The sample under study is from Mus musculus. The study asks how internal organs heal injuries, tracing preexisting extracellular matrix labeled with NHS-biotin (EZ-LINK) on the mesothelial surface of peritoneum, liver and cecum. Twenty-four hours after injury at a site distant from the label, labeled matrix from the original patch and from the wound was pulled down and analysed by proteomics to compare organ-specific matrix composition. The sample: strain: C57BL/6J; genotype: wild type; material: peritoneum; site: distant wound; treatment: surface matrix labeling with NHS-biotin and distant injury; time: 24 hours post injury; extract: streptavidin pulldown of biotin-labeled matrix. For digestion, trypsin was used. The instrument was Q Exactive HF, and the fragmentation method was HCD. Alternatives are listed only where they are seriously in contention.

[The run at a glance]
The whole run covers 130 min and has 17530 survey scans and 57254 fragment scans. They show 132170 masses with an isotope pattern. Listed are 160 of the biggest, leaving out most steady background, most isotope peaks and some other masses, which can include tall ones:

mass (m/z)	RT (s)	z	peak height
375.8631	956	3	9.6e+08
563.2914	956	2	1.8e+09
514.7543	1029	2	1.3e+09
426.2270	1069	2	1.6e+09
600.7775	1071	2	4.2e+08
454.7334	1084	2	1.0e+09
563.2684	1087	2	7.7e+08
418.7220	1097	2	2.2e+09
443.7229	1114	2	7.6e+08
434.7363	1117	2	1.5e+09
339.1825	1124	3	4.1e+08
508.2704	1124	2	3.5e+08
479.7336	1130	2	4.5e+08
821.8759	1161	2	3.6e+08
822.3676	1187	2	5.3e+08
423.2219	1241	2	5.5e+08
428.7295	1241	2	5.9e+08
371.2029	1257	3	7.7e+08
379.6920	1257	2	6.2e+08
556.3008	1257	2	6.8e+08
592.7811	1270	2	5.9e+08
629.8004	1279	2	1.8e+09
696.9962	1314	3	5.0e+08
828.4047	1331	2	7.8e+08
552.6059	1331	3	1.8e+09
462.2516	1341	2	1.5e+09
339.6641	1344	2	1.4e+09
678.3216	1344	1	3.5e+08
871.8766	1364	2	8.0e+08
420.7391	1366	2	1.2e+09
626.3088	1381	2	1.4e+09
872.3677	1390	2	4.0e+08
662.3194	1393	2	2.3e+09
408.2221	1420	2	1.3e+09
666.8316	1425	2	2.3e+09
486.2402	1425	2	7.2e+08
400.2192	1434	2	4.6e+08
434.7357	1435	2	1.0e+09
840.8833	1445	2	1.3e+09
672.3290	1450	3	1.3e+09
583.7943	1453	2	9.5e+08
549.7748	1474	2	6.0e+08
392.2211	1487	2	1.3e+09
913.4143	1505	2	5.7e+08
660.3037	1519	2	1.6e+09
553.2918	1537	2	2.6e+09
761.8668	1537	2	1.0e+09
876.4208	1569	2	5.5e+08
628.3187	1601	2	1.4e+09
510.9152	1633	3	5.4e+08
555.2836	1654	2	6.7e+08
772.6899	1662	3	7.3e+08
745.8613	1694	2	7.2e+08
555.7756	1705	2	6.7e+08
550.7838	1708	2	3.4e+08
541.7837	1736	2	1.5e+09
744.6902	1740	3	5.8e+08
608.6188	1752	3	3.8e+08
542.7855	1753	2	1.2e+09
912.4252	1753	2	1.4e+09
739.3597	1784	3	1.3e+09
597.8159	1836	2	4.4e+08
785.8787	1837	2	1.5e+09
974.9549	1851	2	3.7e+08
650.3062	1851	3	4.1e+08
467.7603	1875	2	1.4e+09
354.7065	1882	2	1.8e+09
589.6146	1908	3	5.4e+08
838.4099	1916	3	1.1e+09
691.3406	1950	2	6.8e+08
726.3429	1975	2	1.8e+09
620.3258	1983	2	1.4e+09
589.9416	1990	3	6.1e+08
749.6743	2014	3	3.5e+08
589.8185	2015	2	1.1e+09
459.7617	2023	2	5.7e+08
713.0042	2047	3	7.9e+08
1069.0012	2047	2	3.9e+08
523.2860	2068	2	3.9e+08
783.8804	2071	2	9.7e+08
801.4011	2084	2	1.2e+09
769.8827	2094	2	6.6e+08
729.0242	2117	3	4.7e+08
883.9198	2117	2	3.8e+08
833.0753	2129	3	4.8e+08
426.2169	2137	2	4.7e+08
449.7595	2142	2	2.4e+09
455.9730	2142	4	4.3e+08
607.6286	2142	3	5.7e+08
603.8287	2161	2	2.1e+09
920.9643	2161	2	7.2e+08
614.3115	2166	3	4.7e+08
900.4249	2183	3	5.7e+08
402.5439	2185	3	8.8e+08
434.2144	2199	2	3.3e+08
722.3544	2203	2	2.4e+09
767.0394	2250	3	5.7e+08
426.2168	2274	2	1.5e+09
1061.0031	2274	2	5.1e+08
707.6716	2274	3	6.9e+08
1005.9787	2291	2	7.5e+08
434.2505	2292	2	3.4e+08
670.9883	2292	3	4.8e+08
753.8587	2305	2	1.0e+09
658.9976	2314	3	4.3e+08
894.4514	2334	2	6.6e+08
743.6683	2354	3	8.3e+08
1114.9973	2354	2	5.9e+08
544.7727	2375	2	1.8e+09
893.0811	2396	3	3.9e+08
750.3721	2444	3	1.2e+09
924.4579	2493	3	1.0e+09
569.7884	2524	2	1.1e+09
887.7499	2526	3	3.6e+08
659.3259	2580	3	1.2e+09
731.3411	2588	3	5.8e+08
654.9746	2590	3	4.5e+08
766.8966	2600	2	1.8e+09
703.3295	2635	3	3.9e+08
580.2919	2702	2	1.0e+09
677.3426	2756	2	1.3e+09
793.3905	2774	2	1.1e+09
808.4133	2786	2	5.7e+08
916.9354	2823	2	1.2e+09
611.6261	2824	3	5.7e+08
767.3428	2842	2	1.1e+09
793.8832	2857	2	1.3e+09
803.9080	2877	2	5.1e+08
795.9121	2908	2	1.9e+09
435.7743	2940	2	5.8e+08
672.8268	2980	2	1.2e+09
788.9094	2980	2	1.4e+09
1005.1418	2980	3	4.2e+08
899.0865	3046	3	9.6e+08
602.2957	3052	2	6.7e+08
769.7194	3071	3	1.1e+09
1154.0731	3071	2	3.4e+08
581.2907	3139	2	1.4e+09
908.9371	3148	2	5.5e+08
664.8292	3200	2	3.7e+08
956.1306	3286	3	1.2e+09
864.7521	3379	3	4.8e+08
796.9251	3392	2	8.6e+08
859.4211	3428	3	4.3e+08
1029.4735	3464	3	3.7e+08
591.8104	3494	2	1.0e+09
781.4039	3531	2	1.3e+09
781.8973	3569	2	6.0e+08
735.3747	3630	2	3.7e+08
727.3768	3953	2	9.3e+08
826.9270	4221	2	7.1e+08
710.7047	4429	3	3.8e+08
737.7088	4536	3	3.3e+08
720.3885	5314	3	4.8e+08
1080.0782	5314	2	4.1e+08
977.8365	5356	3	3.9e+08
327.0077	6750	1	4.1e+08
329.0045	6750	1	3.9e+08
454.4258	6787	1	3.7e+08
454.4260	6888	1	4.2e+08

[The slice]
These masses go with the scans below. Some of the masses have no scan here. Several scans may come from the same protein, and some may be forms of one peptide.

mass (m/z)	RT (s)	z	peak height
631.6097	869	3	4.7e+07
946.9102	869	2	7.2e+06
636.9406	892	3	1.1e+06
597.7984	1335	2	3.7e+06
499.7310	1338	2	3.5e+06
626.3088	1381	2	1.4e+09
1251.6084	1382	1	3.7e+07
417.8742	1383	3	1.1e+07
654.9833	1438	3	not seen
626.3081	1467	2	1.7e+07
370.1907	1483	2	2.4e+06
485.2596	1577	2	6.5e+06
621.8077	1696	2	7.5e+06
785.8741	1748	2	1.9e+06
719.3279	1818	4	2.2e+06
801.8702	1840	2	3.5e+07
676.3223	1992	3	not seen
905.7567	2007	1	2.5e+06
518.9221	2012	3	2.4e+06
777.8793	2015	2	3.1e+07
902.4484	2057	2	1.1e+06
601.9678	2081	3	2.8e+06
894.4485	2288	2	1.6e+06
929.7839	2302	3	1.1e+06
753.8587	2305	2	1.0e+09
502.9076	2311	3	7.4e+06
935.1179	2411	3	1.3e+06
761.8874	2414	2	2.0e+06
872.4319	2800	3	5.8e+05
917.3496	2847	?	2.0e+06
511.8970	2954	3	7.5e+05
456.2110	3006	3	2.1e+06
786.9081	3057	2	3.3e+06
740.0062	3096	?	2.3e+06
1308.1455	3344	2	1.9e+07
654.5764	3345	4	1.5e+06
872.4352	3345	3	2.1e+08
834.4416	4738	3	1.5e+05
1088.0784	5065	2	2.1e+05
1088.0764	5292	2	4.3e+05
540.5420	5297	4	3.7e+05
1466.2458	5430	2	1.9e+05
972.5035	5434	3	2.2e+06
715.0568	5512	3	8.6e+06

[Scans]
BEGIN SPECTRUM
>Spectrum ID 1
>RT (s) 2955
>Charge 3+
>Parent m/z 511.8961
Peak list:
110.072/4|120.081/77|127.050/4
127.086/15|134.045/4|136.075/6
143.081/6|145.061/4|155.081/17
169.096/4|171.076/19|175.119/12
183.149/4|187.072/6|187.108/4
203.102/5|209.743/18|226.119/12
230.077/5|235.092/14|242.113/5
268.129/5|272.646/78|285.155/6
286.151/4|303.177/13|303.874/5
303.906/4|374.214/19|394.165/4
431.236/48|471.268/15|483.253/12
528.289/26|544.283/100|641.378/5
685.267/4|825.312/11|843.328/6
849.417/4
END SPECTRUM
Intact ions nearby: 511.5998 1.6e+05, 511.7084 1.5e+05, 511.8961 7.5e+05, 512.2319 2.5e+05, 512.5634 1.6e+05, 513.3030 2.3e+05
Best match: GDGGPP(ox)GMTGFP(ox)GAAGR (prob. 70%); or GDGGPPGM(ox)TGFP(ox)GAAGR (prob. 15%); or something else (prob. 15%)
Marked peaks for the leading candidate: imm(F) 120.081 | internal-GP-CO 127.086 | internal-AA 143.081 | a(2) 145.061 | internal-GP 155.081 | internal-P(ox)G 171.076 | y(1) 175.119 | b(3) 230.077 | internal-P(ox)GA 242.113 | internal-GPP(ox) 268.129 | y(6)^2 272.646 | y(3)-NH3 286.151 | y(3) 303.177 | y(4) 374.214 | y(5) 431.236 | y(6) 544.283 | b(8) 685.267 | b(10)-H2O 825.312 | b(10) 843.328 | y(9) 849.417

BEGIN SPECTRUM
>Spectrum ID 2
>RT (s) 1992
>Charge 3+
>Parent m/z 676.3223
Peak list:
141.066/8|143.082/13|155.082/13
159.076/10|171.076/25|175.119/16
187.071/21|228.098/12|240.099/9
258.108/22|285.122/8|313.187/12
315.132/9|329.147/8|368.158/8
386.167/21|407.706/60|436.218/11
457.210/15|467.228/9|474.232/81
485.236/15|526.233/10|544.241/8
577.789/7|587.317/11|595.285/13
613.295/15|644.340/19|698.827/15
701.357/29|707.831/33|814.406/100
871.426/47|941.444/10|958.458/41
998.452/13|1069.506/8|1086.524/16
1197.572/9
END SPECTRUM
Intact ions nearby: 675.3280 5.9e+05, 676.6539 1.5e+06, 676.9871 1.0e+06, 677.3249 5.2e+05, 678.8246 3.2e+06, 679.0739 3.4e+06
Best match: GEAGAVGAP(ox)GSAGASGP(ox)GGLP(ox)GER (prob. 70%); or something else (prob. 30%)
Marked peaks: internal-P(ox)G-CO 143.082 | a(2) 159.076 | internal-P(ox)G 171.076 | y(1) 175.119 | b(2) 187.071 | internal-GP(ox)G 228.098 | b(3)-H2O 240.099 | b(3) 258.108 | internal-GP(ox)GG 285.122 | b(4) 315.132 | internal-EAGA 329.147 | b(5)-H2O 368.158 | b(5) 386.167 | y(8)^2 407.706 | y(9)^2 436.218 | y(4)-NH3 457.210 | b(6)-H2O 467.228 | y(4) 474.232 | b(6) 485.236 | y(5) 587.317 | b(8)-H2O 595.285 | b(8) 613.295 | y(6) 644.340 | y(16)-H2O^2 698.827 | y(7) 701.357 | y(16)^2 707.831 | y(8) 814.406 | y(9) 871.426 | b(12) 941.444 | y(10) 958.458 | b(13) 998.452 | y(12) 1086.524

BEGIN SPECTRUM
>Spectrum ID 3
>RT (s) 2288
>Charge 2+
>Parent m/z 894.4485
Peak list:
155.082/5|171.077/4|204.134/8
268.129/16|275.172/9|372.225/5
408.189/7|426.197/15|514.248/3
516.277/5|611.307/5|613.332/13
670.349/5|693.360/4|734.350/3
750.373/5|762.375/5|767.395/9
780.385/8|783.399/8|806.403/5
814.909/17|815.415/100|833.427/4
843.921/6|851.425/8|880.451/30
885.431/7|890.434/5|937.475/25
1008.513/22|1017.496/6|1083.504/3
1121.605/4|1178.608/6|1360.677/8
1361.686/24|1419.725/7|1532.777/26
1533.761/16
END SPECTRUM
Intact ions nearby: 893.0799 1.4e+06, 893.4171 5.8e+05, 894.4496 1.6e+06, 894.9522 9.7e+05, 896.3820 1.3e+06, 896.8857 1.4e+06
Best match: TGPP(ox)GPSGIAGPP(ox)GPP(ox)GAAGK (prob. 70%); or something else (prob. 30%)
Marked peaks: internal-GP 155.082 | internal-P(ox)G 171.077 | y(2) 204.134 | internal-GPP(ox) 268.129 | y(3) 275.172 | b(5)-H2O 408.189 | b(5) 426.197 | y(6) 516.277 | y(7) 613.332 | y(8) 670.349 | b(9)-H2O 762.375 | b(9) 780.385 | y(9) 783.399 | y(19)-H2O^2 806.403 | y(19)^2 815.415 | y(20)^2 843.921 | b(10) 851.425 | y(10) 880.451 | b(11)-H2O 890.434 | y(11) 937.475 | y(12) 1008.513 | y(13) 1121.605 | y(14) 1178.608 | y(17) 1419.725 | y(18) 1532.777

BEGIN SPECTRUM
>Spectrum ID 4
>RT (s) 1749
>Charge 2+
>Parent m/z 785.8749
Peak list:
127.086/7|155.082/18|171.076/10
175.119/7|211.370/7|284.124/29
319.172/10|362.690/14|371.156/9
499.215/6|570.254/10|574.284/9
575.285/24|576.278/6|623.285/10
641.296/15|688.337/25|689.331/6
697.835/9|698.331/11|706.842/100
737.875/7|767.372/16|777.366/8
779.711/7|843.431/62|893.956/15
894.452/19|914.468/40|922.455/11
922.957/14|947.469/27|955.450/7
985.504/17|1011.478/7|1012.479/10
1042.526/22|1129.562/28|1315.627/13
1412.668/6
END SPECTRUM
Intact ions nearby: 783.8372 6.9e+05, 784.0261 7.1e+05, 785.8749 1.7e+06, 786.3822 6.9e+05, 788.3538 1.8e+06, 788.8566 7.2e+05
Best match: GTPGESGAAGP(ox)SGPIGSR (prob. 35%); or GTPGESGAAGPSGP(ox)IGSR (prob. 35%); or something else (prob. 30%)
Marked peaks for the leading candidate: internal-PG-CO 127.086 | internal-PG 155.082 | internal-GP(ox) 171.076 | y(1) 175.119 | internal-PGE 284.124 | y(3) 319.172 | internal-PGES 371.156 | internal-PGESGA 499.215 | y(16)-H2O^2 697.835 | y(16)-NH3^2 698.331 | y(16)^2 706.842 | precursor-NH3^2 777.366 | y(9) 843.431 | y(10) 914.468 | y(11) 985.504 | y(12) 1042.526 | y(13) 1129.562 | y(15) 1315.627 | y(16) 1412.668

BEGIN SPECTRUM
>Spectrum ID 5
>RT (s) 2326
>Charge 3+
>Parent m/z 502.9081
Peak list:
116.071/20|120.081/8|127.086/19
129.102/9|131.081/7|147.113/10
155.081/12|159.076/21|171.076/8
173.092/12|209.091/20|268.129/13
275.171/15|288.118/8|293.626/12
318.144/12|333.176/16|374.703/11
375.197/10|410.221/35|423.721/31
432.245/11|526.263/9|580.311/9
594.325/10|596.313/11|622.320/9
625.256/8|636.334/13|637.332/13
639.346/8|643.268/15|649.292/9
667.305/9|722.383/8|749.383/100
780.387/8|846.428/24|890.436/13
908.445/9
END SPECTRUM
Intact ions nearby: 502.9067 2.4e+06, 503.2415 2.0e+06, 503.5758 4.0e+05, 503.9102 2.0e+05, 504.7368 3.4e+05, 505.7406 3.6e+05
Best match: TGETGASGPP(ox)GFVGEK (prob. 90%)
Marked peaks: imm(F) 120.081 | internal-GP-CO 127.086 | y(1)-H2O 129.102 | a(2) 131.081 | y(1) 147.113 | internal-GP 155.081 | b(2) 159.076 | internal-P(ox)G 171.076 | internal-GPP(ox) 268.129 | b(3) 288.118 | internal-P(ox)GF 318.144 | y(3) 333.176 | y(7)^2 375.197 | y(8)^2 423.721 | y(4) 432.245 | y(6) 636.334 | b(8)-H2O 643.268 | y(7) 749.383 | y(8) 846.428

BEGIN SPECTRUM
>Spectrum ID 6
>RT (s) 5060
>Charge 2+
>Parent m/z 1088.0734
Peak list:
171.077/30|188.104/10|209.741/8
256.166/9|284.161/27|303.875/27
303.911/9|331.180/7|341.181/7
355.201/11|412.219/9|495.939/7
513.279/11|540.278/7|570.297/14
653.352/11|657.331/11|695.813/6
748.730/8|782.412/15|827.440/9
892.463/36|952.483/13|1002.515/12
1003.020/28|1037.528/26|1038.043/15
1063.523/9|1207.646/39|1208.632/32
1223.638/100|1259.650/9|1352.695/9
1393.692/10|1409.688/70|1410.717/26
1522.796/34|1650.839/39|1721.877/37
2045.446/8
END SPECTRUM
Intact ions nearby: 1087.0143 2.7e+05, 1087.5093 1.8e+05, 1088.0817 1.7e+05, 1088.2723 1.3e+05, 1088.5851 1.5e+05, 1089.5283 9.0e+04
Best match: GLP(ox)GIAGALGEP(ox)GP(ox)LGISGPP(ox)GAR (prob. 70%); or something else (prob. 30%)
Marked peaks: internal-P(ox)G 171.077 | a(3) 256.166 | b(3) 284.161 | b(4) 341.181 | internal-P(ox)GIAG 412.219 | y(5) 513.279 | y(6) 570.297 | b(8) 653.352 | y(7) 657.331 | y(9) 827.440 | y(22)^2 1003.020 | y(13) 1223.638 | y(14) 1352.695 | y(15) 1409.688 | y(16) 1522.796 | y(18) 1650.839 | y(19) 1721.877

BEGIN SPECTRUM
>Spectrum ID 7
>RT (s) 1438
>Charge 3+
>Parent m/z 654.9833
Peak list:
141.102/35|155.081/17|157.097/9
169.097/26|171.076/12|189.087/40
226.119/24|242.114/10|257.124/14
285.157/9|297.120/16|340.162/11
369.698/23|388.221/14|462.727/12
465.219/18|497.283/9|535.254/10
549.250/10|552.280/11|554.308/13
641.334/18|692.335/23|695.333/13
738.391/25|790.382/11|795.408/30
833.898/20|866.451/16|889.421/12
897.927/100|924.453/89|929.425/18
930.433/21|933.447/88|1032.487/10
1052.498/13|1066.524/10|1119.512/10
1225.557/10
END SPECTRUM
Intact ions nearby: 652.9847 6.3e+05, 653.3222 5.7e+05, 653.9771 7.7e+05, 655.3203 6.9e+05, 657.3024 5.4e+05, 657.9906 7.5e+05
Best match: PAGASGDRGEAGAAGPSGPAGPR (prob. 99%)
Marked peaks: a(2) 141.102 | internal-GP 155.081 | b(2) 169.097 | b(3) 226.119 | internal-GPS 242.114 | internal-GAAG 257.124 | y(8)^2 369.698 | y(5) 497.283 | b(13)^2 549.250 | y(6) 554.308 | y(7) 641.334 | y(8) 738.391 | y(18)^2 790.382 | y(9) 795.408 | y(19)^2 833.898 | y(10) 866.451 | y(21)-NH3^2 889.421 | y(21)^2 897.927 | y(22)^2 933.447 | b(15) 1225.557

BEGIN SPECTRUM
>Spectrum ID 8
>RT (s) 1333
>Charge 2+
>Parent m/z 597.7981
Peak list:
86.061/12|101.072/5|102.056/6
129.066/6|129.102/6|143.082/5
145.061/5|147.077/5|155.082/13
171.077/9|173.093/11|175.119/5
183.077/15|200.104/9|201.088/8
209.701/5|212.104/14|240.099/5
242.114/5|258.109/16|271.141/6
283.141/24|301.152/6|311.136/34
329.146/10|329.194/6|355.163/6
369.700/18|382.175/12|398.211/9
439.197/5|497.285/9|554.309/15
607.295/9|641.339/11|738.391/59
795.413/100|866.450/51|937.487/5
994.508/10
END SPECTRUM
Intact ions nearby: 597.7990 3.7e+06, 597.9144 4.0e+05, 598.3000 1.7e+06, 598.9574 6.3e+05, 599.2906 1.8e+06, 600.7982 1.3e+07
Compared with scan 7, this peptide measures about 768.35 Da lighter. Shared peaks include scan 7's y(5), y(6), y(7), y(8), y(8)^2, y(9) and y(10).
Best match: EAGAAGPSGPAGPR (prob. 99%)
Marked peaks: internal-AG-CO 101.072 | a(1) 102.056 | internal-AG 129.066 | internal-AA 143.082 | internal-SG 145.061 | internal-GP 155.082 | a(2) 173.093 | y(1) 175.119 | b(2)-H2O 183.077 | internal-AGA 200.104 | b(2) 201.088 | b(3)-H2O 240.099 | internal-GPS 242.114 | b(3) 258.109 | internal-AGAA 271.141 | internal-GPAG 283.141 | a(4) 301.152 | b(4)-H2O 311.136 | b(4) 329.146 | y(3) 329.194 | y(8)^2 369.700 | b(5)-H2O 382.175 | y(9)^2 398.211 | b(6)-H2O 439.197 | y(5) 497.285 | y(6) 554.309 | y(7) 641.339 | y(8) 738.391 | y(9) 795.413 | y(10) 866.450 | y(11) 937.487 | y(12) 994.508

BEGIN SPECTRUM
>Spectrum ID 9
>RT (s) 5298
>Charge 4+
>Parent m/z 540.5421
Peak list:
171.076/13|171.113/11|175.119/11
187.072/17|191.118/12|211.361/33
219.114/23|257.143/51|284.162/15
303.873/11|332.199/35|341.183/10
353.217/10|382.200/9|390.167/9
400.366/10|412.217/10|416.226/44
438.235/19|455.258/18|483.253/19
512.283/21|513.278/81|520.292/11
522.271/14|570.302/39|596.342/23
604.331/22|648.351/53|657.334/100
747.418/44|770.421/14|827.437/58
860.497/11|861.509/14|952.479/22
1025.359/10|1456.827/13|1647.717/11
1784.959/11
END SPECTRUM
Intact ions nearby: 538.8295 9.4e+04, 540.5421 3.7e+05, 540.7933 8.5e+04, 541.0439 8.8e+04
Best match: GLP(ox)GIAGALGEP(ox)GPLGISGPP(ox)GAR (prob. 35%); or something else (prob. 65%)
Marked peaks: internal-P(ox)G 171.076 | b(2) 171.113 | y(1) 175.119 | internal-GE 187.072 | y(5)^2 257.143 | b(3) 284.162 | b(4) 341.183 | internal-P(ox)GIAG 412.217 | y(4) 416.226 | internal-P(ox)GPLG 438.235 | y(5) 513.278 | y(6) 570.302 | y(13)^2 604.331 | y(7) 657.334 | y(8) 770.421 | y(9) 827.437

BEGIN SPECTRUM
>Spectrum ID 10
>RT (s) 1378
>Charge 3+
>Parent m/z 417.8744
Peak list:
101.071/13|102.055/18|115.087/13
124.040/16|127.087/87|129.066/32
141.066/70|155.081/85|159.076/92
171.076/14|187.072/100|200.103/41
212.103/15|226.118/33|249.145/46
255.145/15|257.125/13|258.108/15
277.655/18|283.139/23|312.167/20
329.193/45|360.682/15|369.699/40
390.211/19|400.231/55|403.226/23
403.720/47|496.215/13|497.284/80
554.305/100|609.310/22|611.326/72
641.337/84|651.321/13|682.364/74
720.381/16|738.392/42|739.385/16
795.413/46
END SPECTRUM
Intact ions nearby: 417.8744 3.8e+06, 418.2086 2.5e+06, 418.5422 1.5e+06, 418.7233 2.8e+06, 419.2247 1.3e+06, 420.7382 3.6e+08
Relative to scan 8, the neutral mass is about 57.02 Da heavier. Recurring here: that scan's y(3), y(5), y(6), y(7), y(8), y(8)^2 and y(9). Shifted by that mass: that scan's b(2) to 258.108 (b(3) here).
Best match: GEAGAAGPSGPAGPR (prob. 99%)
Marked peaks: internal-AG-CO 101.071 | imm(E) 102.055 | internal-GP-CO 127.087 | internal-AG 129.066 | internal-GP 155.081 | a(2) 159.076 | b(2) 187.072 | internal-AGA 200.103 | internal-AGP 226.118 | y(5)^2 249.145 | y(2)-NH3 255.145 | internal-GAAG 257.125 | b(3) 258.108 | y(6)^2 277.655 | internal-GPAG 283.139 | y(3)-NH3 312.167 | y(3) 329.193 | y(8)^2 369.699 | y(4) 400.231 | b(7)-H2O 496.215 | y(5) 497.284 | y(6) 554.305 | y(7) 641.337 | y(8)-H2O 720.381 | y(8) 738.392 | y(9) 795.413

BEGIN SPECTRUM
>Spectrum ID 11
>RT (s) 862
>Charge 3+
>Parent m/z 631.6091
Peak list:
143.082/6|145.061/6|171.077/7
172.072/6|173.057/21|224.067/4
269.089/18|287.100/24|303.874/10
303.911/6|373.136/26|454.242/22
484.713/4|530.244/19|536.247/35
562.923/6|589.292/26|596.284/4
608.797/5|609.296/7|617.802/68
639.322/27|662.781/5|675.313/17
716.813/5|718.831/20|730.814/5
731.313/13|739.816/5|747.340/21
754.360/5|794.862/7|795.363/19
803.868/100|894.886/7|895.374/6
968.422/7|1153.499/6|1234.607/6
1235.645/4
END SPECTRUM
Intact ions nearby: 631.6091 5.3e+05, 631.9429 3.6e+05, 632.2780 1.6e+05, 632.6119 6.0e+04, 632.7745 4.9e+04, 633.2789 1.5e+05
Best match: DGNP(ox)GSDGPP(ox)GRDGQP(ox)GHK (prob. 70%); or something else (prob. 30%)
Marked peaks: internal-P(ox)G-CO 143.082 | a(2) 145.061 | internal-P(ox)G 171.077 | internal-GN 172.072 | b(2) 173.057 | b(3)-H2O 269.089 | b(3) 287.100 | internal-P(ox)GSD 373.136 | y(4) 454.242 | y(16)^3 536.247 | y(11)^2 589.292 | internal-PP(ox)GRDG 596.284 | y(12)-H2O^2 608.797 | y(12)-NH3^2 609.296 | y(12)^2 617.802 | y(6) 639.322 | y(13)^2 675.313 | y(14)^2 718.831 | y(15)^2 747.340 | y(7) 754.360 | y(16)-H2O^2 794.862 | y(16)-NH3^2 795.363 | y(16)^2 803.868 | y(12) 1234.607

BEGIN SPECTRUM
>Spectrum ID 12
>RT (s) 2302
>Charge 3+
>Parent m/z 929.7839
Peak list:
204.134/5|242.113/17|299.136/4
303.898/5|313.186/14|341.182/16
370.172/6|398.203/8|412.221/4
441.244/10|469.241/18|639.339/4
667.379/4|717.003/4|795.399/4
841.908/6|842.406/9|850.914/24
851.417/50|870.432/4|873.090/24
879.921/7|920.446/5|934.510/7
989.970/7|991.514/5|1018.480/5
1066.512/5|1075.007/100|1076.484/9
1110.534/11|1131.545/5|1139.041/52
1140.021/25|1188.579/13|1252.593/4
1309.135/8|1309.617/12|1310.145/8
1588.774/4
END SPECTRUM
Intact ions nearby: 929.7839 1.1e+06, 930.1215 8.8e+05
Best match: GIP(ox)GAVGAP(ox)GP(ox)AGASGDRGEAGAAGPSGPAGPR (prob. 20%); or GIP(ox)GAVGAP(ox)GPAGASGDRGEAGAAGPSGP(ox)AGPR (prob. 5%); or GIP(ox)GAVGAP(ox)GPAGASGDRGEAGAAGPSGPAGP(ox)R (prob. 5%); or GIP(ox)GAVGAP(ox)GPAGASGDRGEAGAAGP(ox)SGPAGPR (prob. 5%); or something else (prob. 65%)
Marked peaks for the leading candidate: internal-P(ox)GA 242.113 | internal-GAP(ox)G 299.136 | a(4) 313.186 | b(4) 341.182 | y(9)^2 398.203 | b(5) 412.221 | y(11)^2 469.241 | b(8) 639.339 | y(9) 795.399 | y(11)-NH3 920.446 | y(23)^2 989.970 | y(24)^2 1018.480 | y(25)-NH3^2 1066.512 | y(25)^2 1075.007 | y(26)^2 1110.534 | y(27)^2 1139.041 | y(28)^2 1188.579 | y(30)^2 1252.593 | y(31)^2 1309.135

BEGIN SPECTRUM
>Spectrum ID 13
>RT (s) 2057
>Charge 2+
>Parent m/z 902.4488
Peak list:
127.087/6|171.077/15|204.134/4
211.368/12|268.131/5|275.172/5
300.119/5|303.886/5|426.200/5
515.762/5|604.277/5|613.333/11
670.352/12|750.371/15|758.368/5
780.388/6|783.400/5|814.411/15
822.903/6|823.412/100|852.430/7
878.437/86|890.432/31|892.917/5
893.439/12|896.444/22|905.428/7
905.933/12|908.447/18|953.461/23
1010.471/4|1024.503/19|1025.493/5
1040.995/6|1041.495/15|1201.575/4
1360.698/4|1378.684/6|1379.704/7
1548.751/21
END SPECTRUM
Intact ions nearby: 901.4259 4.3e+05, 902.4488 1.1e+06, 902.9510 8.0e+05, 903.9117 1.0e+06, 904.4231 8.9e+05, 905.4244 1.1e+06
Best match: TGPP(ox)GPSGIAGP(ox)P(ox)GPP(ox)GAAGK (prob. 65%); or something else (prob. 35%)
Marked peaks: internal-P(ox)G 171.077 | y(2) 204.134 | internal-GPP(ox) 268.131 | y(3) 275.172 | b(5) 426.200 | y(7) 613.333 | y(8) 670.352 | b(9) 780.388 | y(9) 783.400 | y(19)-H2O^2 814.411 | y(19)^2 823.412 | b(11)-H2O 890.432 | precursor-H2O^2 893.439 | y(10) 896.444 | b(11) 908.447 | y(11) 953.461 | y(12) 1024.503 | y(16)-H2O 1360.698 | y(16) 1378.684 | y(18) 1548.751

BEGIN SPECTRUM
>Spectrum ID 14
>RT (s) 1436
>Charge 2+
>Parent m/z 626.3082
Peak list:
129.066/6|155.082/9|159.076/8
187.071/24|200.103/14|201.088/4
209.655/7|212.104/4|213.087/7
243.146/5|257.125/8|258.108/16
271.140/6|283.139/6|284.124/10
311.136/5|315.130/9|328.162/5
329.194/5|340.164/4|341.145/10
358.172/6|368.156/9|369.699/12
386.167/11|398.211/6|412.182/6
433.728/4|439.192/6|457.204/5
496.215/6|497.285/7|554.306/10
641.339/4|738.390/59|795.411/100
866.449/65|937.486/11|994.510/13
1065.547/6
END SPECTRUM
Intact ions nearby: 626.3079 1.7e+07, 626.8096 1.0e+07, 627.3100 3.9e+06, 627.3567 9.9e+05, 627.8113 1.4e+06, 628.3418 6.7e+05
Same neutral mass as scan 10, in a different charge state. Shared peaks include scan 10's b(3), y(3), y(5), y(6), y(7), y(8), y(8)^2 and y(9).
Best match: GEAGAAGPSGPAGPR (prob. 99%)
Marked peaks: internal-AG 129.066 | internal-GP 155.082 | a(2) 159.076 | b(2) 187.071 | internal-AGA 200.103 | internal-EA 201.088 | internal-GAAG 257.125 | b(3) 258.108 | internal-AGAA 271.140 | internal-GPAG 283.139 | b(4) 315.130 | y(3) 329.194 | a(5) 358.172 | b(5)-H2O 368.156 | y(8)^2 369.699 | b(5) 386.167 | y(9)^2 398.211 | y(10)^2 433.728 | b(6)-H2O 439.192 | b(6) 457.204 | b(7)-H2O 496.215 | y(5) 497.285 | y(6) 554.306 | y(7) 641.339 | y(8) 738.390 | y(9) 795.411 | y(10) 866.449 | y(11) 937.486 | y(12) 994.510 | y(13) 1065.547

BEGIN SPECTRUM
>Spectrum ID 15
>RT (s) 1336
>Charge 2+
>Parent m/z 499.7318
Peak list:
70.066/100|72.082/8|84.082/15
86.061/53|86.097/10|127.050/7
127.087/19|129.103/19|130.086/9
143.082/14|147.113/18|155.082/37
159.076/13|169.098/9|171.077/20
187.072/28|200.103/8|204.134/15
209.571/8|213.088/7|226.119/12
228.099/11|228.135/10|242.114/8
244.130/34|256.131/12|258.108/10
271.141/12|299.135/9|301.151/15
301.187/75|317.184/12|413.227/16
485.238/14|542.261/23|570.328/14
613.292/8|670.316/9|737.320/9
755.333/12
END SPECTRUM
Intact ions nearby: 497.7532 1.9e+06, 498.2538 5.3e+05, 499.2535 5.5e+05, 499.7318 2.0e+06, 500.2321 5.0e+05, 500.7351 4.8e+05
Against scan 10, this peptide measures about 253.15 Da lighter. The peaks in common include scan 10's b(2) and b(3). Shifted by that mass: scan 10's y(5) to 244.130 (y(3) here), y(6) to 301.151 (y(4) here), y(8) to 485.238 (y(6) here), y(9) to 542.261 (y(7) here).
Best match: GEAGAAGPSGPAG (prob. 99%)
Marked peaks: imm(P) 70.066 | a(2) 159.076 | b(2) 187.072 | internal-AGA 200.103 | y(3)-H2O 226.119 | internal-GPS 242.114 | y(3) 244.130 | b(3) 258.108 | internal-AGAA 271.141 | internal-GPSG 299.135 | y(4) 301.151 | y(6) 485.238 | y(7) 542.261 | y(8) 613.292 | b(10)-H2O 737.320 | b(10) 755.333

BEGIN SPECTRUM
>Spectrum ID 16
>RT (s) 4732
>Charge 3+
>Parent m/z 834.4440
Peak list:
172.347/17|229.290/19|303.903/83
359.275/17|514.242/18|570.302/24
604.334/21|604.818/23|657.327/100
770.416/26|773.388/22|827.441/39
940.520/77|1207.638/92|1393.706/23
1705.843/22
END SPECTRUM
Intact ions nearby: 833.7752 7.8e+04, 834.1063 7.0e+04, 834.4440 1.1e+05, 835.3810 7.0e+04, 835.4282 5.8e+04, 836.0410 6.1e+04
Best match: GERGLP(ox)GIAGALGEP(ox)GPLGISGPP(ox)GAR (prob. 35%); or something else (prob. 65%)
Marked peaks: y(6) 570.302 | y(13)^2 604.334 | y(7) 657.327 | y(8) 770.416 | y(9) 827.441 | y(10) 940.520 | y(13) 1207.638 | y(15) 1393.706

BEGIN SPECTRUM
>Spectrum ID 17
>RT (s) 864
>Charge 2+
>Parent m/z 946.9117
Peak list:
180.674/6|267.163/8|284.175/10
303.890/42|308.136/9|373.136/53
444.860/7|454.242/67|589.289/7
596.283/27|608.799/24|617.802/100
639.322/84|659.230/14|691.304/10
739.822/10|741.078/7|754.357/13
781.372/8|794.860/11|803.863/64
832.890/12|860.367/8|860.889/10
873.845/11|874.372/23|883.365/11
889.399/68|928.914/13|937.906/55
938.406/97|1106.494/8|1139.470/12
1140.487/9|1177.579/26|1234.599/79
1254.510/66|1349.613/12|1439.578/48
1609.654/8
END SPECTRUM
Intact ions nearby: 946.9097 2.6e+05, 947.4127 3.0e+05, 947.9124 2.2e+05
Best match: DGNP(ox)GSDGPP(ox)GRDGQP(ox)GHK (prob. 70%); or something else (prob. 30%)
Marked peaks: y(2) 284.175 | internal-P(ox)GH 308.136 | internal-P(ox)GSD 373.136 | y(4) 454.242 | y(11)^2 589.289 | internal-PP(ox)GRDG 596.283 | y(12)-H2O^2 608.799 | y(12)^2 617.802 | y(6) 639.322 | b(7) 659.230 | y(7) 754.357 | y(16)-H2O^2 794.860 | y(16)^2 803.863 | y(17)^2 860.889 | b(18)^2 873.845 | y(18)^2 889.399 | precursor-H2O^2 937.906 | precursor-NH3^2 938.406 | b(12) 1139.470 | y(11) 1177.579 | y(12) 1234.599 | b(13) 1254.510 | y(13) 1349.613 | b(15) 1439.578 | b(17) 1609.654

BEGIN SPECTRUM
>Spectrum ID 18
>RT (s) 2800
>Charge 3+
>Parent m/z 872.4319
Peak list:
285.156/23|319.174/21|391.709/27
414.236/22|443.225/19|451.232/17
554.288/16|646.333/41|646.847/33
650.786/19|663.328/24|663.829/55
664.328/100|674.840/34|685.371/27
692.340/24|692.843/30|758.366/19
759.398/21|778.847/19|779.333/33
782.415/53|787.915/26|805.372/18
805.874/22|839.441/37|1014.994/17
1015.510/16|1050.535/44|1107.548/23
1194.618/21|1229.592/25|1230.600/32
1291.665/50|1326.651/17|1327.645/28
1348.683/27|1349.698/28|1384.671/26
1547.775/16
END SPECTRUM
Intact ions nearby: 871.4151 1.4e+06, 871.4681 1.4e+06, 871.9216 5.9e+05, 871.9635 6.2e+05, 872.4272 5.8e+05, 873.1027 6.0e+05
Best match: GENGIVGPTGSVGAAGPSGPNGPP(ox)GPVGSR (prob. 35%); or something else (prob. 65%)
Marked peaks: internal-NGI 285.156 | y(3) 319.174 | y(8)^2 391.709 | y(12)^2 554.288 | y(14)^2 646.333 | y(15)^2 674.840 | y(7) 685.371 | y(8) 782.415 | y(9) 839.441 | y(24)-NH3^2 1014.994 | y(11) 1050.535 | y(12) 1107.548 | y(13) 1194.618 | y(14) 1291.665 | y(15) 1348.683 | y(18) 1547.775

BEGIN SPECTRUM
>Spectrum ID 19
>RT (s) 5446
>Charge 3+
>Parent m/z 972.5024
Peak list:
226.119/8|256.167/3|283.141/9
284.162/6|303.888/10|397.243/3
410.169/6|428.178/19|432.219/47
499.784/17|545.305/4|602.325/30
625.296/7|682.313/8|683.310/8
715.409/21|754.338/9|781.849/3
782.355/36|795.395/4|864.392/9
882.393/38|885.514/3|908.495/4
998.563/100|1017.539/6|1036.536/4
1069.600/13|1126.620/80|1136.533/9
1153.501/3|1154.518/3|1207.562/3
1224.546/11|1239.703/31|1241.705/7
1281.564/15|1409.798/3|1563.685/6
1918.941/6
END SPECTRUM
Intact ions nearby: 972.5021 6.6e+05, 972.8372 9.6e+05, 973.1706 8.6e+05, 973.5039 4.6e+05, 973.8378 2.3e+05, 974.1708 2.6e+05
Best match: GPSGEPGTAGAP(ox)GTAGPQGLLGAP(ox)GILGLP(ox)GSR (prob. 70%); or something else (prob. 30%)
Marked peaks: internal-PQ 226.119 | internal-GPQ 283.141 | internal-P(ox)GI 284.162 | internal-P(ox)GIL 397.243 | b(5)-H2O 410.169 | b(5) 428.178 | y(4) 432.219 | y(10)^2 499.784 | y(5) 545.305 | y(6) 602.325 | y(7) 715.409 | b(9) 754.338 | b(11)-H2O 864.392 | b(11) 882.393 | y(9) 885.514 | y(10) 998.563 | y(11) 1069.600 | y(12) 1126.620 | b(14) 1153.501 | b(15) 1224.546 | y(13) 1239.703 | b(16) 1281.564 | y(15) 1409.798

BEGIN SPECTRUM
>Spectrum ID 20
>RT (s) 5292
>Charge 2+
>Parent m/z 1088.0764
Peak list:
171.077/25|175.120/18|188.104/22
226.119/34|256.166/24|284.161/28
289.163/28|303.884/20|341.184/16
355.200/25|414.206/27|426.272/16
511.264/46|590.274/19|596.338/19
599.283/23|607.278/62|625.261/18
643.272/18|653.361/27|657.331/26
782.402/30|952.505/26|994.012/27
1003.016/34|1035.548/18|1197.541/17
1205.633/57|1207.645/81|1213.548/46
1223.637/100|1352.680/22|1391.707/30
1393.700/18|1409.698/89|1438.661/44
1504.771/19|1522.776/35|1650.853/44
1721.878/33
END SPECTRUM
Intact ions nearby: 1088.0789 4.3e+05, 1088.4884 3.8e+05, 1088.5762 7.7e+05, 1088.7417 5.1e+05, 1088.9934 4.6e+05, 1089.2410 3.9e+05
Best match: GLP(ox)GIAGALGEP(ox)GP(ox)LGISGPP(ox)GAR (prob. 35%); or something else (prob. 65%)
Marked peaks: internal-P(ox)G 171.077 | y(1) 175.120 | a(3) 256.166 | b(3) 284.161 | b(4) 341.184 | internal-P(ox)GIA 355.200 | b(8) 653.361 | y(7) 657.331 | b(11) 952.505 | y(22)-H2O^2 994.012 | y(22)^2 1003.016 | y(11)-H2O 1035.548 | y(13)-H2O 1205.633 | y(13) 1223.637 | y(14) 1352.680 | y(15)-H2O 1391.707 | y(15) 1409.698 | y(16)-H2O 1504.771 | y(16) 1522.776 | y(18) 1650.853 | y(19) 1721.878

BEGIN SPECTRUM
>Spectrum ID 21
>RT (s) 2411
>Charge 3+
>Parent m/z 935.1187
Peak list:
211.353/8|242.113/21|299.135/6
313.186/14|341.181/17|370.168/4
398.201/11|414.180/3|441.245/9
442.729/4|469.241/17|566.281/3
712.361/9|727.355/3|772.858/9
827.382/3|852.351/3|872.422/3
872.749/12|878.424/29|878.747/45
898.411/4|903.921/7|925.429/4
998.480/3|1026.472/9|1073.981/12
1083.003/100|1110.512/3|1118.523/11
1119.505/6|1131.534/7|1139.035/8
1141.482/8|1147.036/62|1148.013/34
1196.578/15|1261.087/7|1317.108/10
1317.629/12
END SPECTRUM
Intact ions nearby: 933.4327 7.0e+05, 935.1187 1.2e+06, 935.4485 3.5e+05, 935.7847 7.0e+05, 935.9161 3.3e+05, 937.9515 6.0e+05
Best match: GIP(ox)GAVGAP(ox)GP(ox)AGASGDRGEAGAAGPSGP(ox)AGPR (prob. 10%); or GIP(ox)GAVGAP(ox)GP(ox)AGASGDRGEAGAAGPSGPAGP(ox)R (prob. 10%); or GIP(ox)GAVGAP(ox)GP(ox)AGASGDRGEAGAAGP(ox)SGPAGPR (prob. 10%); or something else (prob. 70%)
Marked peaks for the leading candidate: internal-P(ox)GA 242.113 | internal-GAP(ox)G 299.135 | a(4) 313.186 | b(4) 341.181 | internal-P(ox)GAVG 398.201 | internal-P(ox)GAVGA 469.241 | y(16)^2 712.361 | y(24)^2 1026.472 | y(25)-H2O^2 1073.981 | y(25)^2 1083.003 | y(26)^2 1118.523 | y(27)^2 1147.036 | y(28)^2 1196.578 | y(31)^2 1317.108

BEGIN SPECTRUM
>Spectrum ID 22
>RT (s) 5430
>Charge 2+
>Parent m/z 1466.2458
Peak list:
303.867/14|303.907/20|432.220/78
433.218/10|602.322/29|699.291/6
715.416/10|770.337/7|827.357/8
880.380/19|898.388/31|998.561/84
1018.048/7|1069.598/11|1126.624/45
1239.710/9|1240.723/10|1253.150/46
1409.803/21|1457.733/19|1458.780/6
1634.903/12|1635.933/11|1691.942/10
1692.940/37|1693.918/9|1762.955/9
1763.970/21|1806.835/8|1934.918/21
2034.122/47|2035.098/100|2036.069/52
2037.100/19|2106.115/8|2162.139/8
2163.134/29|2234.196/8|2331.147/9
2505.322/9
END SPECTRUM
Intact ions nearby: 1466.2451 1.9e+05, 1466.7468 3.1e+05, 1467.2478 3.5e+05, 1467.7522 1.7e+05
Best match: GPSGEP(ox)GTAGAP(ox)GTAGPQGLLGAP(ox)GILGLP(ox)GSR (prob. 35%); or something else (prob. 65%)
Marked peaks: y(4) 432.220 | y(6) 602.322 | b(8) 699.291 | y(7) 715.416 | b(9) 770.337 | b(10) 827.357 | b(11)-H2O 880.380 | b(11) 898.388 | y(10) 998.561 | y(11) 1069.598 | y(12) 1126.624 | y(13) 1239.710 | y(13)+i 1240.723 | y(15) 1409.803 | precursor-NH3^2 1457.733 | y(17) 1634.903 | y(18) 1691.942 | y(19) 1762.955 | y(22) 2034.122 | y(24) 2162.139

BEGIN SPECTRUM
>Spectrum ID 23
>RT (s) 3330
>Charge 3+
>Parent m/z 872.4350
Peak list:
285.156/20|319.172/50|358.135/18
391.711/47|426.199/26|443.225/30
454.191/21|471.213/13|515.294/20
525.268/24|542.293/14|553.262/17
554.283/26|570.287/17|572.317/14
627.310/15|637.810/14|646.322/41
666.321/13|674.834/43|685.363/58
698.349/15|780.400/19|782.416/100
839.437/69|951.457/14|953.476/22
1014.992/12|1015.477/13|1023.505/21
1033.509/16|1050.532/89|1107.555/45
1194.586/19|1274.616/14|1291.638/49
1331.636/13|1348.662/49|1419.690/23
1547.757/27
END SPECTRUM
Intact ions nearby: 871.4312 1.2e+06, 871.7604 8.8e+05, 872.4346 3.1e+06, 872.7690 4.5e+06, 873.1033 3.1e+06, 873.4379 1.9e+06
Best match: GENGIVGPTGSVGAAGPSGPNGPP(ox)GPVGSR (prob. 90%)
Marked peaks: internal-NGI 285.156 | y(3) 319.172 | b(4) 358.135 | y(8)^2 391.711 | b(5)-NH3 454.191 | y(5) 515.294 | a(6) 542.293 | b(6)-NH3 553.262 | y(12)^2 554.283 | b(6) 570.287 | y(6) 572.317 | b(7) 627.310 | y(14)-NH3^2 637.810 | y(14)^2 646.322 | y(15)-NH3^2 666.321 | y(15)^2 674.834 | y(7) 685.363 | y(8) 782.416 | y(9) 839.437 | b(11)-H2O 951.457 | y(10) 953.476 | y(24)-NH3^2 1014.992 | y(24)^2 1023.505 | y(11)-NH3 1033.509 | y(11) 1050.532 | y(12) 1107.555 | y(13) 1194.586 | y(14)-NH3 1274.616 | y(14) 1291.638 | y(15)-NH3 1331.636 | y(15) 1348.662 | y(16) 1419.690 | y(18) 1547.757

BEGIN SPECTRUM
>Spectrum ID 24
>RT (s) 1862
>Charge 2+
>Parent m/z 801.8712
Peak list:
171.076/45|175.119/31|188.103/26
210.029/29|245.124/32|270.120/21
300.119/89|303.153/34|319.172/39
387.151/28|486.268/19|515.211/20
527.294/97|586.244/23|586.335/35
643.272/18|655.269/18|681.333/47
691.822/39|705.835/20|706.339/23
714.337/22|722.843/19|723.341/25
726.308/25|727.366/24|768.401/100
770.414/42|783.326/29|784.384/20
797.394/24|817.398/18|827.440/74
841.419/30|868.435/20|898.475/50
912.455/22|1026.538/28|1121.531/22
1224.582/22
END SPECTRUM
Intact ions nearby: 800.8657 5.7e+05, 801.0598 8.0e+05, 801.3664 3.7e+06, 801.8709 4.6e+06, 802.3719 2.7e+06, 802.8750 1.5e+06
Best match: no reliable match

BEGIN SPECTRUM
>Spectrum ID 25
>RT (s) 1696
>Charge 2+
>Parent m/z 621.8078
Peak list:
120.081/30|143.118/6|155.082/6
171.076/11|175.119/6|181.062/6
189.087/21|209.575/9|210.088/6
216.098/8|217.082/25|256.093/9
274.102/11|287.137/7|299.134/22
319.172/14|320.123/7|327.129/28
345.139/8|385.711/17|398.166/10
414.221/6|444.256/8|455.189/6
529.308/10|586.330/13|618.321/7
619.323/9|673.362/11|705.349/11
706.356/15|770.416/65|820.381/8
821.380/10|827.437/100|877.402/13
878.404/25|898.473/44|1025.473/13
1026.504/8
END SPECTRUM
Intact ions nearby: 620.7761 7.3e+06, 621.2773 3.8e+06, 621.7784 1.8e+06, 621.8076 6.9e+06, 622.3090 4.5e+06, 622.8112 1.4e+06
Best match: ESGAAGPSGPIGSR (prob. 99%)
Marked peaks: internal-GP 155.082 | y(1) 175.119 | a(2) 189.087 | internal-SGA 216.098 | b(2) 217.082 | b(3)-H2O 256.093 | b(3) 274.102 | internal-SGAA 287.137 | internal-GPSG 299.134 | y(3) 319.172 | b(4)-H2O 327.129 | b(4) 345.139 | y(8)^2 385.711 | b(5)-H2O 398.166 | y(9)^2 414.221 | b(6)-H2O 455.189 | y(5) 529.308 | y(6) 586.330 | y(7) 673.362 | y(8) 770.416 | y(9) 827.437 | y(10) 898.473

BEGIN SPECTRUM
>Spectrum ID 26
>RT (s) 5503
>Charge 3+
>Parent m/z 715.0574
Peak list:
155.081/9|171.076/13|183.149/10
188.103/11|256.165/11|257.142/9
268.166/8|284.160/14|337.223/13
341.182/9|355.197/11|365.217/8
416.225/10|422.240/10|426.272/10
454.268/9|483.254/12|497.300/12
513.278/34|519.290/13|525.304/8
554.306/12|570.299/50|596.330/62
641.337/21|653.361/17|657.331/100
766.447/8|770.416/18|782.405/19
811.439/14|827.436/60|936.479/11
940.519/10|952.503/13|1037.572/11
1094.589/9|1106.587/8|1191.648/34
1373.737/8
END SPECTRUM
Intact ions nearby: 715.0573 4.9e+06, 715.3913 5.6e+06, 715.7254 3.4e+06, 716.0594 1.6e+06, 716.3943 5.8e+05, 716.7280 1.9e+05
Best match: GLP(ox)GIAGALGEPGPLGISGPP(ox)GAR (prob. 70%); or something else (prob. 30%)
Marked peaks: internal-PG 155.081 | internal-P(ox)G 171.076 | a(3) 256.165 | y(5)^2 257.142 | internal-GPL 268.166 | b(3) 284.160 | b(4) 341.182 | internal-P(ox)GIA 355.197 | internal-PGPL 365.217 | y(4) 416.225 | internal-PGPLG 422.240 | a(5) 426.272 | b(5) 454.268 | internal-P(ox)GIAGA 483.254 | y(5) 513.278 | y(11)^2 519.290 | b(6) 525.304 | y(6) 570.299 | y(13)^2 596.330 | b(8) 653.361 | y(7) 657.331 | b(9) 766.447 | y(8) 770.416 | y(9) 827.436 | y(10) 940.519 | b(11) 952.503 | y(11) 1037.572 | y(12) 1094.589 | b(13) 1106.587 | y(13) 1191.648 | b(16) 1373.737

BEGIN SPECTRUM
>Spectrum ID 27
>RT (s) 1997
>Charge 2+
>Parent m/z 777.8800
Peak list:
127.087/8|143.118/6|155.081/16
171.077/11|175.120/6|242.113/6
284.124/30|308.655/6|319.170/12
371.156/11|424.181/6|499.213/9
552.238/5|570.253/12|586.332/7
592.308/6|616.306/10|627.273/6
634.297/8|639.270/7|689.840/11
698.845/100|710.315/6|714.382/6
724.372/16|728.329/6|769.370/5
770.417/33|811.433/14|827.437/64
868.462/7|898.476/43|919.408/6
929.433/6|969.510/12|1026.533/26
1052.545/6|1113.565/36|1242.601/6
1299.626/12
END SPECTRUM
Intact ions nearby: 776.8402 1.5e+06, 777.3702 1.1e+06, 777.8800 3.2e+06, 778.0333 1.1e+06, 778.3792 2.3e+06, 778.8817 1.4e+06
Against scan 25, this peptide measures about 312.14 Da heavier. Recurring here: that scan's y(1), y(3), y(6), y(8), y(9) and y(10).
Best match: GTPGESGAAGPSGPIGSR (prob. 99%)
Marked peaks: internal-PG-CO 127.087 | internal-PG 155.081 | y(1) 175.120 | internal-GPS 242.113 | internal-PGE 284.124 | y(3) 319.170 | internal-PGES 371.156 | b(5)-H2O 424.181 | internal-PGESGA 499.213 | y(6) 586.332 | b(8)-H2O 639.270 | y(16)-H2O^2 689.840 | y(16)^2 698.845 | b(9)-H2O 710.315 | b(9) 728.329 | precursor-NH3^2 769.370 | y(8) 770.417 | y(9) 827.437 | y(10) 898.476 | y(11) 969.510 | y(12) 1026.533 | y(13) 1113.565 | y(14) 1242.601 | y(15) 1299.626

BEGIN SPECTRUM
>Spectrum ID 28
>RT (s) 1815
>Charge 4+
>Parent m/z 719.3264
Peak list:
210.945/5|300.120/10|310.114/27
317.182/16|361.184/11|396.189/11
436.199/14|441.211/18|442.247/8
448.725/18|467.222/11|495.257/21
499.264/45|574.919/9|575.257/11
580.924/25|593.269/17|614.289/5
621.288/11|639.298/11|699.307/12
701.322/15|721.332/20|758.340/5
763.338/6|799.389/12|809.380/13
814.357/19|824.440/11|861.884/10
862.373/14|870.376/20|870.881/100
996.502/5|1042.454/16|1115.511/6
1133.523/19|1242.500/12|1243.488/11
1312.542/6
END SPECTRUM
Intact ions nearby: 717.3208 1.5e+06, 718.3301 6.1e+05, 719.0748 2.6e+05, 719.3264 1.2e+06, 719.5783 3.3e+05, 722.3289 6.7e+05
Best match: GPP(ox)GAVGSPGVNGAP(ox)GEAGRDGNP(ox)GSDGPP(ox)GR (prob. 35%); or something else (prob. 65%)
Marked peaks: internal-P(ox)GE 300.120 | b(5) 396.189 | y(9)^2 436.199 | y(4) 442.247 | b(6) 495.257 | y(5) 499.264 | y(18)^3 580.924 | y(6) 614.289 | y(7) 701.322 | y(15)^2 721.332 | y(8) 758.340 | y(17)^2 814.357 | y(18)-H2O^2 861.884 | y(18)-NH3^2 862.373 | y(18)^2 870.881 | y(11) 1042.454

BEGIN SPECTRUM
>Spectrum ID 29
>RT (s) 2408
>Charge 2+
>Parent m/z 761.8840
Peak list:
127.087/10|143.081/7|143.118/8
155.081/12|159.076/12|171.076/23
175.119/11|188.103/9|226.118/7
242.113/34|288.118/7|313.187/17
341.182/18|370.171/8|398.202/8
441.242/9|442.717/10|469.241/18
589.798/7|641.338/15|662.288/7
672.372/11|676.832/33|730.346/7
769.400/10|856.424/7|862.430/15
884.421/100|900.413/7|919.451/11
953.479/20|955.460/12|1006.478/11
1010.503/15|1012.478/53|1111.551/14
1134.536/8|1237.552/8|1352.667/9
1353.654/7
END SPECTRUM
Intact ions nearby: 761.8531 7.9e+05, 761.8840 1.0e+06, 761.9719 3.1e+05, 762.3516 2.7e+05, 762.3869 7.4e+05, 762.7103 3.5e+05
Best match: GIP(ox)GAVGAPGPAGASGDR (prob. 40%); or something else (prob. 60%)
Marked peaks: internal-PG-CO 127.087 | internal-P(ox)G-CO 143.081 | a(2) 143.118 | internal-PG 155.081 | internal-AS 159.076 | internal-P(ox)G 171.076 | y(1) 175.119 | internal-GAP 226.118 | internal-P(ox)GA 242.113 | a(4) 313.187 | b(4) 341.182 | internal-P(ox)GAVG 398.202 | y(10)^2 442.717 | internal-P(ox)GAVGA 469.241 | y(16)^2 676.832 | y(8) 730.346 | y(10) 884.421 | y(11) 955.460 | y(12) 1012.478 | y(13) 1111.551 | y(16) 1352.667

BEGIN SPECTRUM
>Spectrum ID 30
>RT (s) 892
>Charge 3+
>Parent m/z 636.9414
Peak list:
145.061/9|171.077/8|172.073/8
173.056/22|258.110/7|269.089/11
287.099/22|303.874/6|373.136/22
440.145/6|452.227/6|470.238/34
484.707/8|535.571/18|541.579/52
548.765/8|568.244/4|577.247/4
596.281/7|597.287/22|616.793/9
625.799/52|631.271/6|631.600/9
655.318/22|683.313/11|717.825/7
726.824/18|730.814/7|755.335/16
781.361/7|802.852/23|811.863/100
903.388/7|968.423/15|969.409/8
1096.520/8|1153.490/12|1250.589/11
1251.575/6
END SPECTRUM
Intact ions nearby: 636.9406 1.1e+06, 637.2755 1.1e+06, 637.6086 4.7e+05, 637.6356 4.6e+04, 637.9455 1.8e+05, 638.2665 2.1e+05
Best match: DGNP(ox)GSDGPP(ox)GRDGQP(ox)GH(ox)K (prob. 40%); or something else (prob. 60%)
Marked peaks: a(2) 145.061 | internal-P(ox)G 171.077 | internal-GN 172.073 | b(2) 173.056 | internal-P(ox)GS 258.110 | b(3)-H2O 269.089 | b(3) 287.099 | internal-P(ox)GSD 373.136 | b(5)-NH3 440.145 | y(4)-H2O 452.227 | y(4) 470.238 | y(16)^3 541.579 | y(10)^2 548.765 | internal-PP(ox)GRDG 596.281 | y(11)^2 597.287 | y(12)-H2O^2 616.793 | y(12)^2 625.799 | precursor-NH3^3 631.271 | precursor-NH3^3+i 631.600 | y(6) 655.318 | y(13)^2 683.313 | y(14)-H2O^2 717.825 | y(14)^2 726.824 | y(15)^2 755.335 | y(16)-H2O^2 802.852 | y(16)^2 811.863 | y(10) 1096.520 | y(12) 1250.589

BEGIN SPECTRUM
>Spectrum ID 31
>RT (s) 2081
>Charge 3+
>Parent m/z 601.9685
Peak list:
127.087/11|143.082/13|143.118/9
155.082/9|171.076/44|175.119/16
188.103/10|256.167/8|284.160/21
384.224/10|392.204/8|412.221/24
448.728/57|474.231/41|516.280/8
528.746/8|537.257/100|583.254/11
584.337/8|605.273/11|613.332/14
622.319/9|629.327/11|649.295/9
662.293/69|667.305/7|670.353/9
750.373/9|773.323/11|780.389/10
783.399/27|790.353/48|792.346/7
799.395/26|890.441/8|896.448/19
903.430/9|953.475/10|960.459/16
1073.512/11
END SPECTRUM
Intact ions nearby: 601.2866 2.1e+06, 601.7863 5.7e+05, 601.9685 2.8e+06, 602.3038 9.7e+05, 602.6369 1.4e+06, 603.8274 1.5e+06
Best match: TGPP(ox)GPSGIAGP(ox)P(ox)GPP(ox)GAAGK (prob. 35%); or something else (prob. 65%)
Marked peaks: y(9)^2 392.204 | y(10)^2 448.728 | y(6) 516.280 | y(7) 613.332 | b(8)-H2O 649.295 | b(8) 667.305 | y(8) 670.353 | b(9) 780.389 | y(9) 783.399 | b(11)-H2O 890.441 | y(10) 896.448 | y(11) 953.475

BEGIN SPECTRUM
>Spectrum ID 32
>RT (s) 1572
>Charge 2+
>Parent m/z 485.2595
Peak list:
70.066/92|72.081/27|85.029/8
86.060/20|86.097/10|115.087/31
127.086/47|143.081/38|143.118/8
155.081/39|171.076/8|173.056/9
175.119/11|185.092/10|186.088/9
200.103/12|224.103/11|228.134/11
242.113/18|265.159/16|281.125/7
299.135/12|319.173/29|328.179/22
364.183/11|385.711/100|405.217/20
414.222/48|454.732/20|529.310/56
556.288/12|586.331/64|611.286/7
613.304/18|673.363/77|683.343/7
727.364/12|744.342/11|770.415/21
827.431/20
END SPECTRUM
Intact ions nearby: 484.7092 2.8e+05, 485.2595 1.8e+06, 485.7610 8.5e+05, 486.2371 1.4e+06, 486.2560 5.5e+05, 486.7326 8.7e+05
Relative to scan 25, the neutral mass is about 273.10 Da lighter. Shared peaks include scan 25's y(3), y(5), y(6), y(7), y(8), y(8)^2, y(9) and y(9)^2.
Best match: AAGPSGPIGSR (prob. 99%)
Marked peaks: imm(P) 70.066 | imm(L/I) 86.097 | a(2) 115.087 | internal-GP-CO 127.086 | b(2) 143.081 | internal-GP 155.081 | y(1) 175.119 | internal-PS 185.092 | b(3) 200.103 | internal-GPS-H2O 224.103 | internal-GPS 242.113 | y(5)^2 265.159 | internal-GPSG 299.135 | y(3) 319.173 | y(7)-H2O^2 328.179 | y(8)^2 385.711 | y(9)-H2O^2 405.217 | y(9)^2 414.222 | y(5) 529.310 | y(6) 586.331 | y(7) 673.363 | y(8) 770.415 | y(9) 827.431

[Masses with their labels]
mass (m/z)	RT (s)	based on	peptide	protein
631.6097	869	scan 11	DGNP(ox)GSDGPP(ox)GRDGQP(ox)GHK (uncertain)	Col1a2, if the peptide is right
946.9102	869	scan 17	DGNP(ox)GSDGPP(ox)GRDGQP(ox)GHK (uncertain)	Col1a2, if the peptide is right
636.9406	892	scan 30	DGNP(ox)GSDGPP(ox)GRDGQP(ox)GH(ox)K (only a guess)	Col1a2, if the peptide is right
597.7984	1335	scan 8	EAGAAGPSGPAGPR	Col1a2
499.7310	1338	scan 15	GEAGAAGPSGPAG	Col1a2
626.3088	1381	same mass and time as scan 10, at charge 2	GEAGAAGPSGPAGPR	Col1a2
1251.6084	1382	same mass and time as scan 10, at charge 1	GEAGAAGPSGPAGPR	Col1a2
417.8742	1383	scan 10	GEAGAAGPSGPAGPR	Col1a2
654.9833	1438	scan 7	PAGASGDRGEAGAAGPSGPAGPR	Col1a2
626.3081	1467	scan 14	GEAGAAGPSGPAGPR	Col1a2
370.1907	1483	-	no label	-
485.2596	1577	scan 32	AAGPSGPIGSR	Col1a2
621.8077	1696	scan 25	ESGAAGPSGPIGSR	Col1a2
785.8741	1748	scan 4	GTPGESGAAGP(ox)SGPIGSR (only a guess)	Col1a2, if the peptide is right
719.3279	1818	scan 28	GPP(ox)GAVGSPGVNGAP(ox)GEAGRDGNP(ox)GSDGPP(ox)GR (only a guess)	Col1a2, if the peptide is right
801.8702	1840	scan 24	no label	-
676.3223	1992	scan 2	GEAGAVGAP(ox)GSAGASGP(ox)GGLP(ox)GER (uncertain)	Col1a2, if the peptide is right
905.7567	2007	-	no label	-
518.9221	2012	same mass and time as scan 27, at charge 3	GTPGESGAAGPSGPIGSR	Col1a2
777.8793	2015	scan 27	GTPGESGAAGPSGPIGSR	Col1a2
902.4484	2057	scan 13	TGPP(ox)GPSGIAGP(ox)P(ox)GPP(ox)GAAGK (uncertain)	Col1a2, if the peptide is right
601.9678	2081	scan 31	TGPP(ox)GPSGIAGP(ox)P(ox)GPP(ox)GAAGK (only a guess)	Col1a2, if the peptide is right
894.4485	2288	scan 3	TGPP(ox)GPSGIAGPP(ox)GPP(ox)GAAGK (uncertain)	Col1a2, if the peptide is right
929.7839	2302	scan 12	GIP(ox)GAVGAP(ox)GP(ox)AGASGDRGEAGAAGPSGPAGPR (only a guess)	Col1a2, if the peptide is right
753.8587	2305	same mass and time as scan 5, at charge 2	TGETGASGPP(ox)GFVGEK	Col1a2
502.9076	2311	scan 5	TGETGASGPP(ox)GFVGEK	Col1a2
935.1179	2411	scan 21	GIP(ox)GAVGAP(ox)GP(ox)AGASGDRGEAGAAGPSGP(ox)AGPR (only a guess)	Col1a2, if the peptide is right
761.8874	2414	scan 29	GIP(ox)GAVGAPGPAGASGDR (only a guess)	Col1a2, if the peptide is right
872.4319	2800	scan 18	GENGIVGPTGSVGAAGPSGPNGPP(ox)GPVGSR (only a guess)	Col1a2, if the peptide is right
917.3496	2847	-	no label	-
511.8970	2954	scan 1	GDGGPP(ox)GMTGFP(ox)GAAGR (site uncertain)	Col1a2
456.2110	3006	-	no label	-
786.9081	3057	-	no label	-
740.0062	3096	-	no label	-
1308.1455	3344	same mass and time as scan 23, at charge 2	GENGIVGPTGSVGAAGPSGPNGPP(ox)GPVGSR	Col1a2
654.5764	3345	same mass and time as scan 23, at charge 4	GENGIVGPTGSVGAAGPSGPNGPP(ox)GPVGSR	Col1a2
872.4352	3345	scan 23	GENGIVGPTGSVGAAGPSGPNGPP(ox)GPVGSR	Col1a2
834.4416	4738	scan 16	GERGLP(ox)GIAGALGEP(ox)GPLGISGPP(ox)GAR (only a guess)	Col1a2, if the peptide is right
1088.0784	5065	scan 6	GLP(ox)GIAGALGEP(ox)GP(ox)LGISGPP(ox)GAR (uncertain)	Col1a2, if the peptide is right
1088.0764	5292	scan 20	GLP(ox)GIAGALGEP(ox)GP(ox)LGISGPP(ox)GAR (only a guess)	Col1a2, if the peptide is right
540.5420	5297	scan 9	GLP(ox)GIAGALGEP(ox)GPLGISGPP(ox)GAR (only a guess)	Col1a2, if the peptide is right
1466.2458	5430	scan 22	GPSGEP(ox)GTAGAP(ox)GTAGPQGLLGAP(ox)GILGLP(ox)GSR (only a guess)	Col1a2, if the peptide is right
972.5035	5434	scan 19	GPSGEPGTAGAP(ox)GTAGPQGLLGAP(ox)GILGLP(ox)GSR (uncertain)	Col1a2, if the peptide is right
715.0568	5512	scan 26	GLP(ox)GIAGALGEPGPLGISGPP(ox)GAR (uncertain)	Col1a2, if the peptide is right

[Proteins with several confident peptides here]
- Scans 1, 5, 7, 8, 10, 14, 15, 23, 25, 27 and 32: 10 peptides of Collagen alpha-2(I) chain (Col1a2, Q01149). These scans cover residues 598-615, 692-714, 754-800 and 837-852 of its 1372 residues. Scans 2, 3, 4, 6, 9, 11, 12, 13, 16, 17, 18, 19, 20, 21, 22, 26, 28, 29, 30 and 31 may belong here too.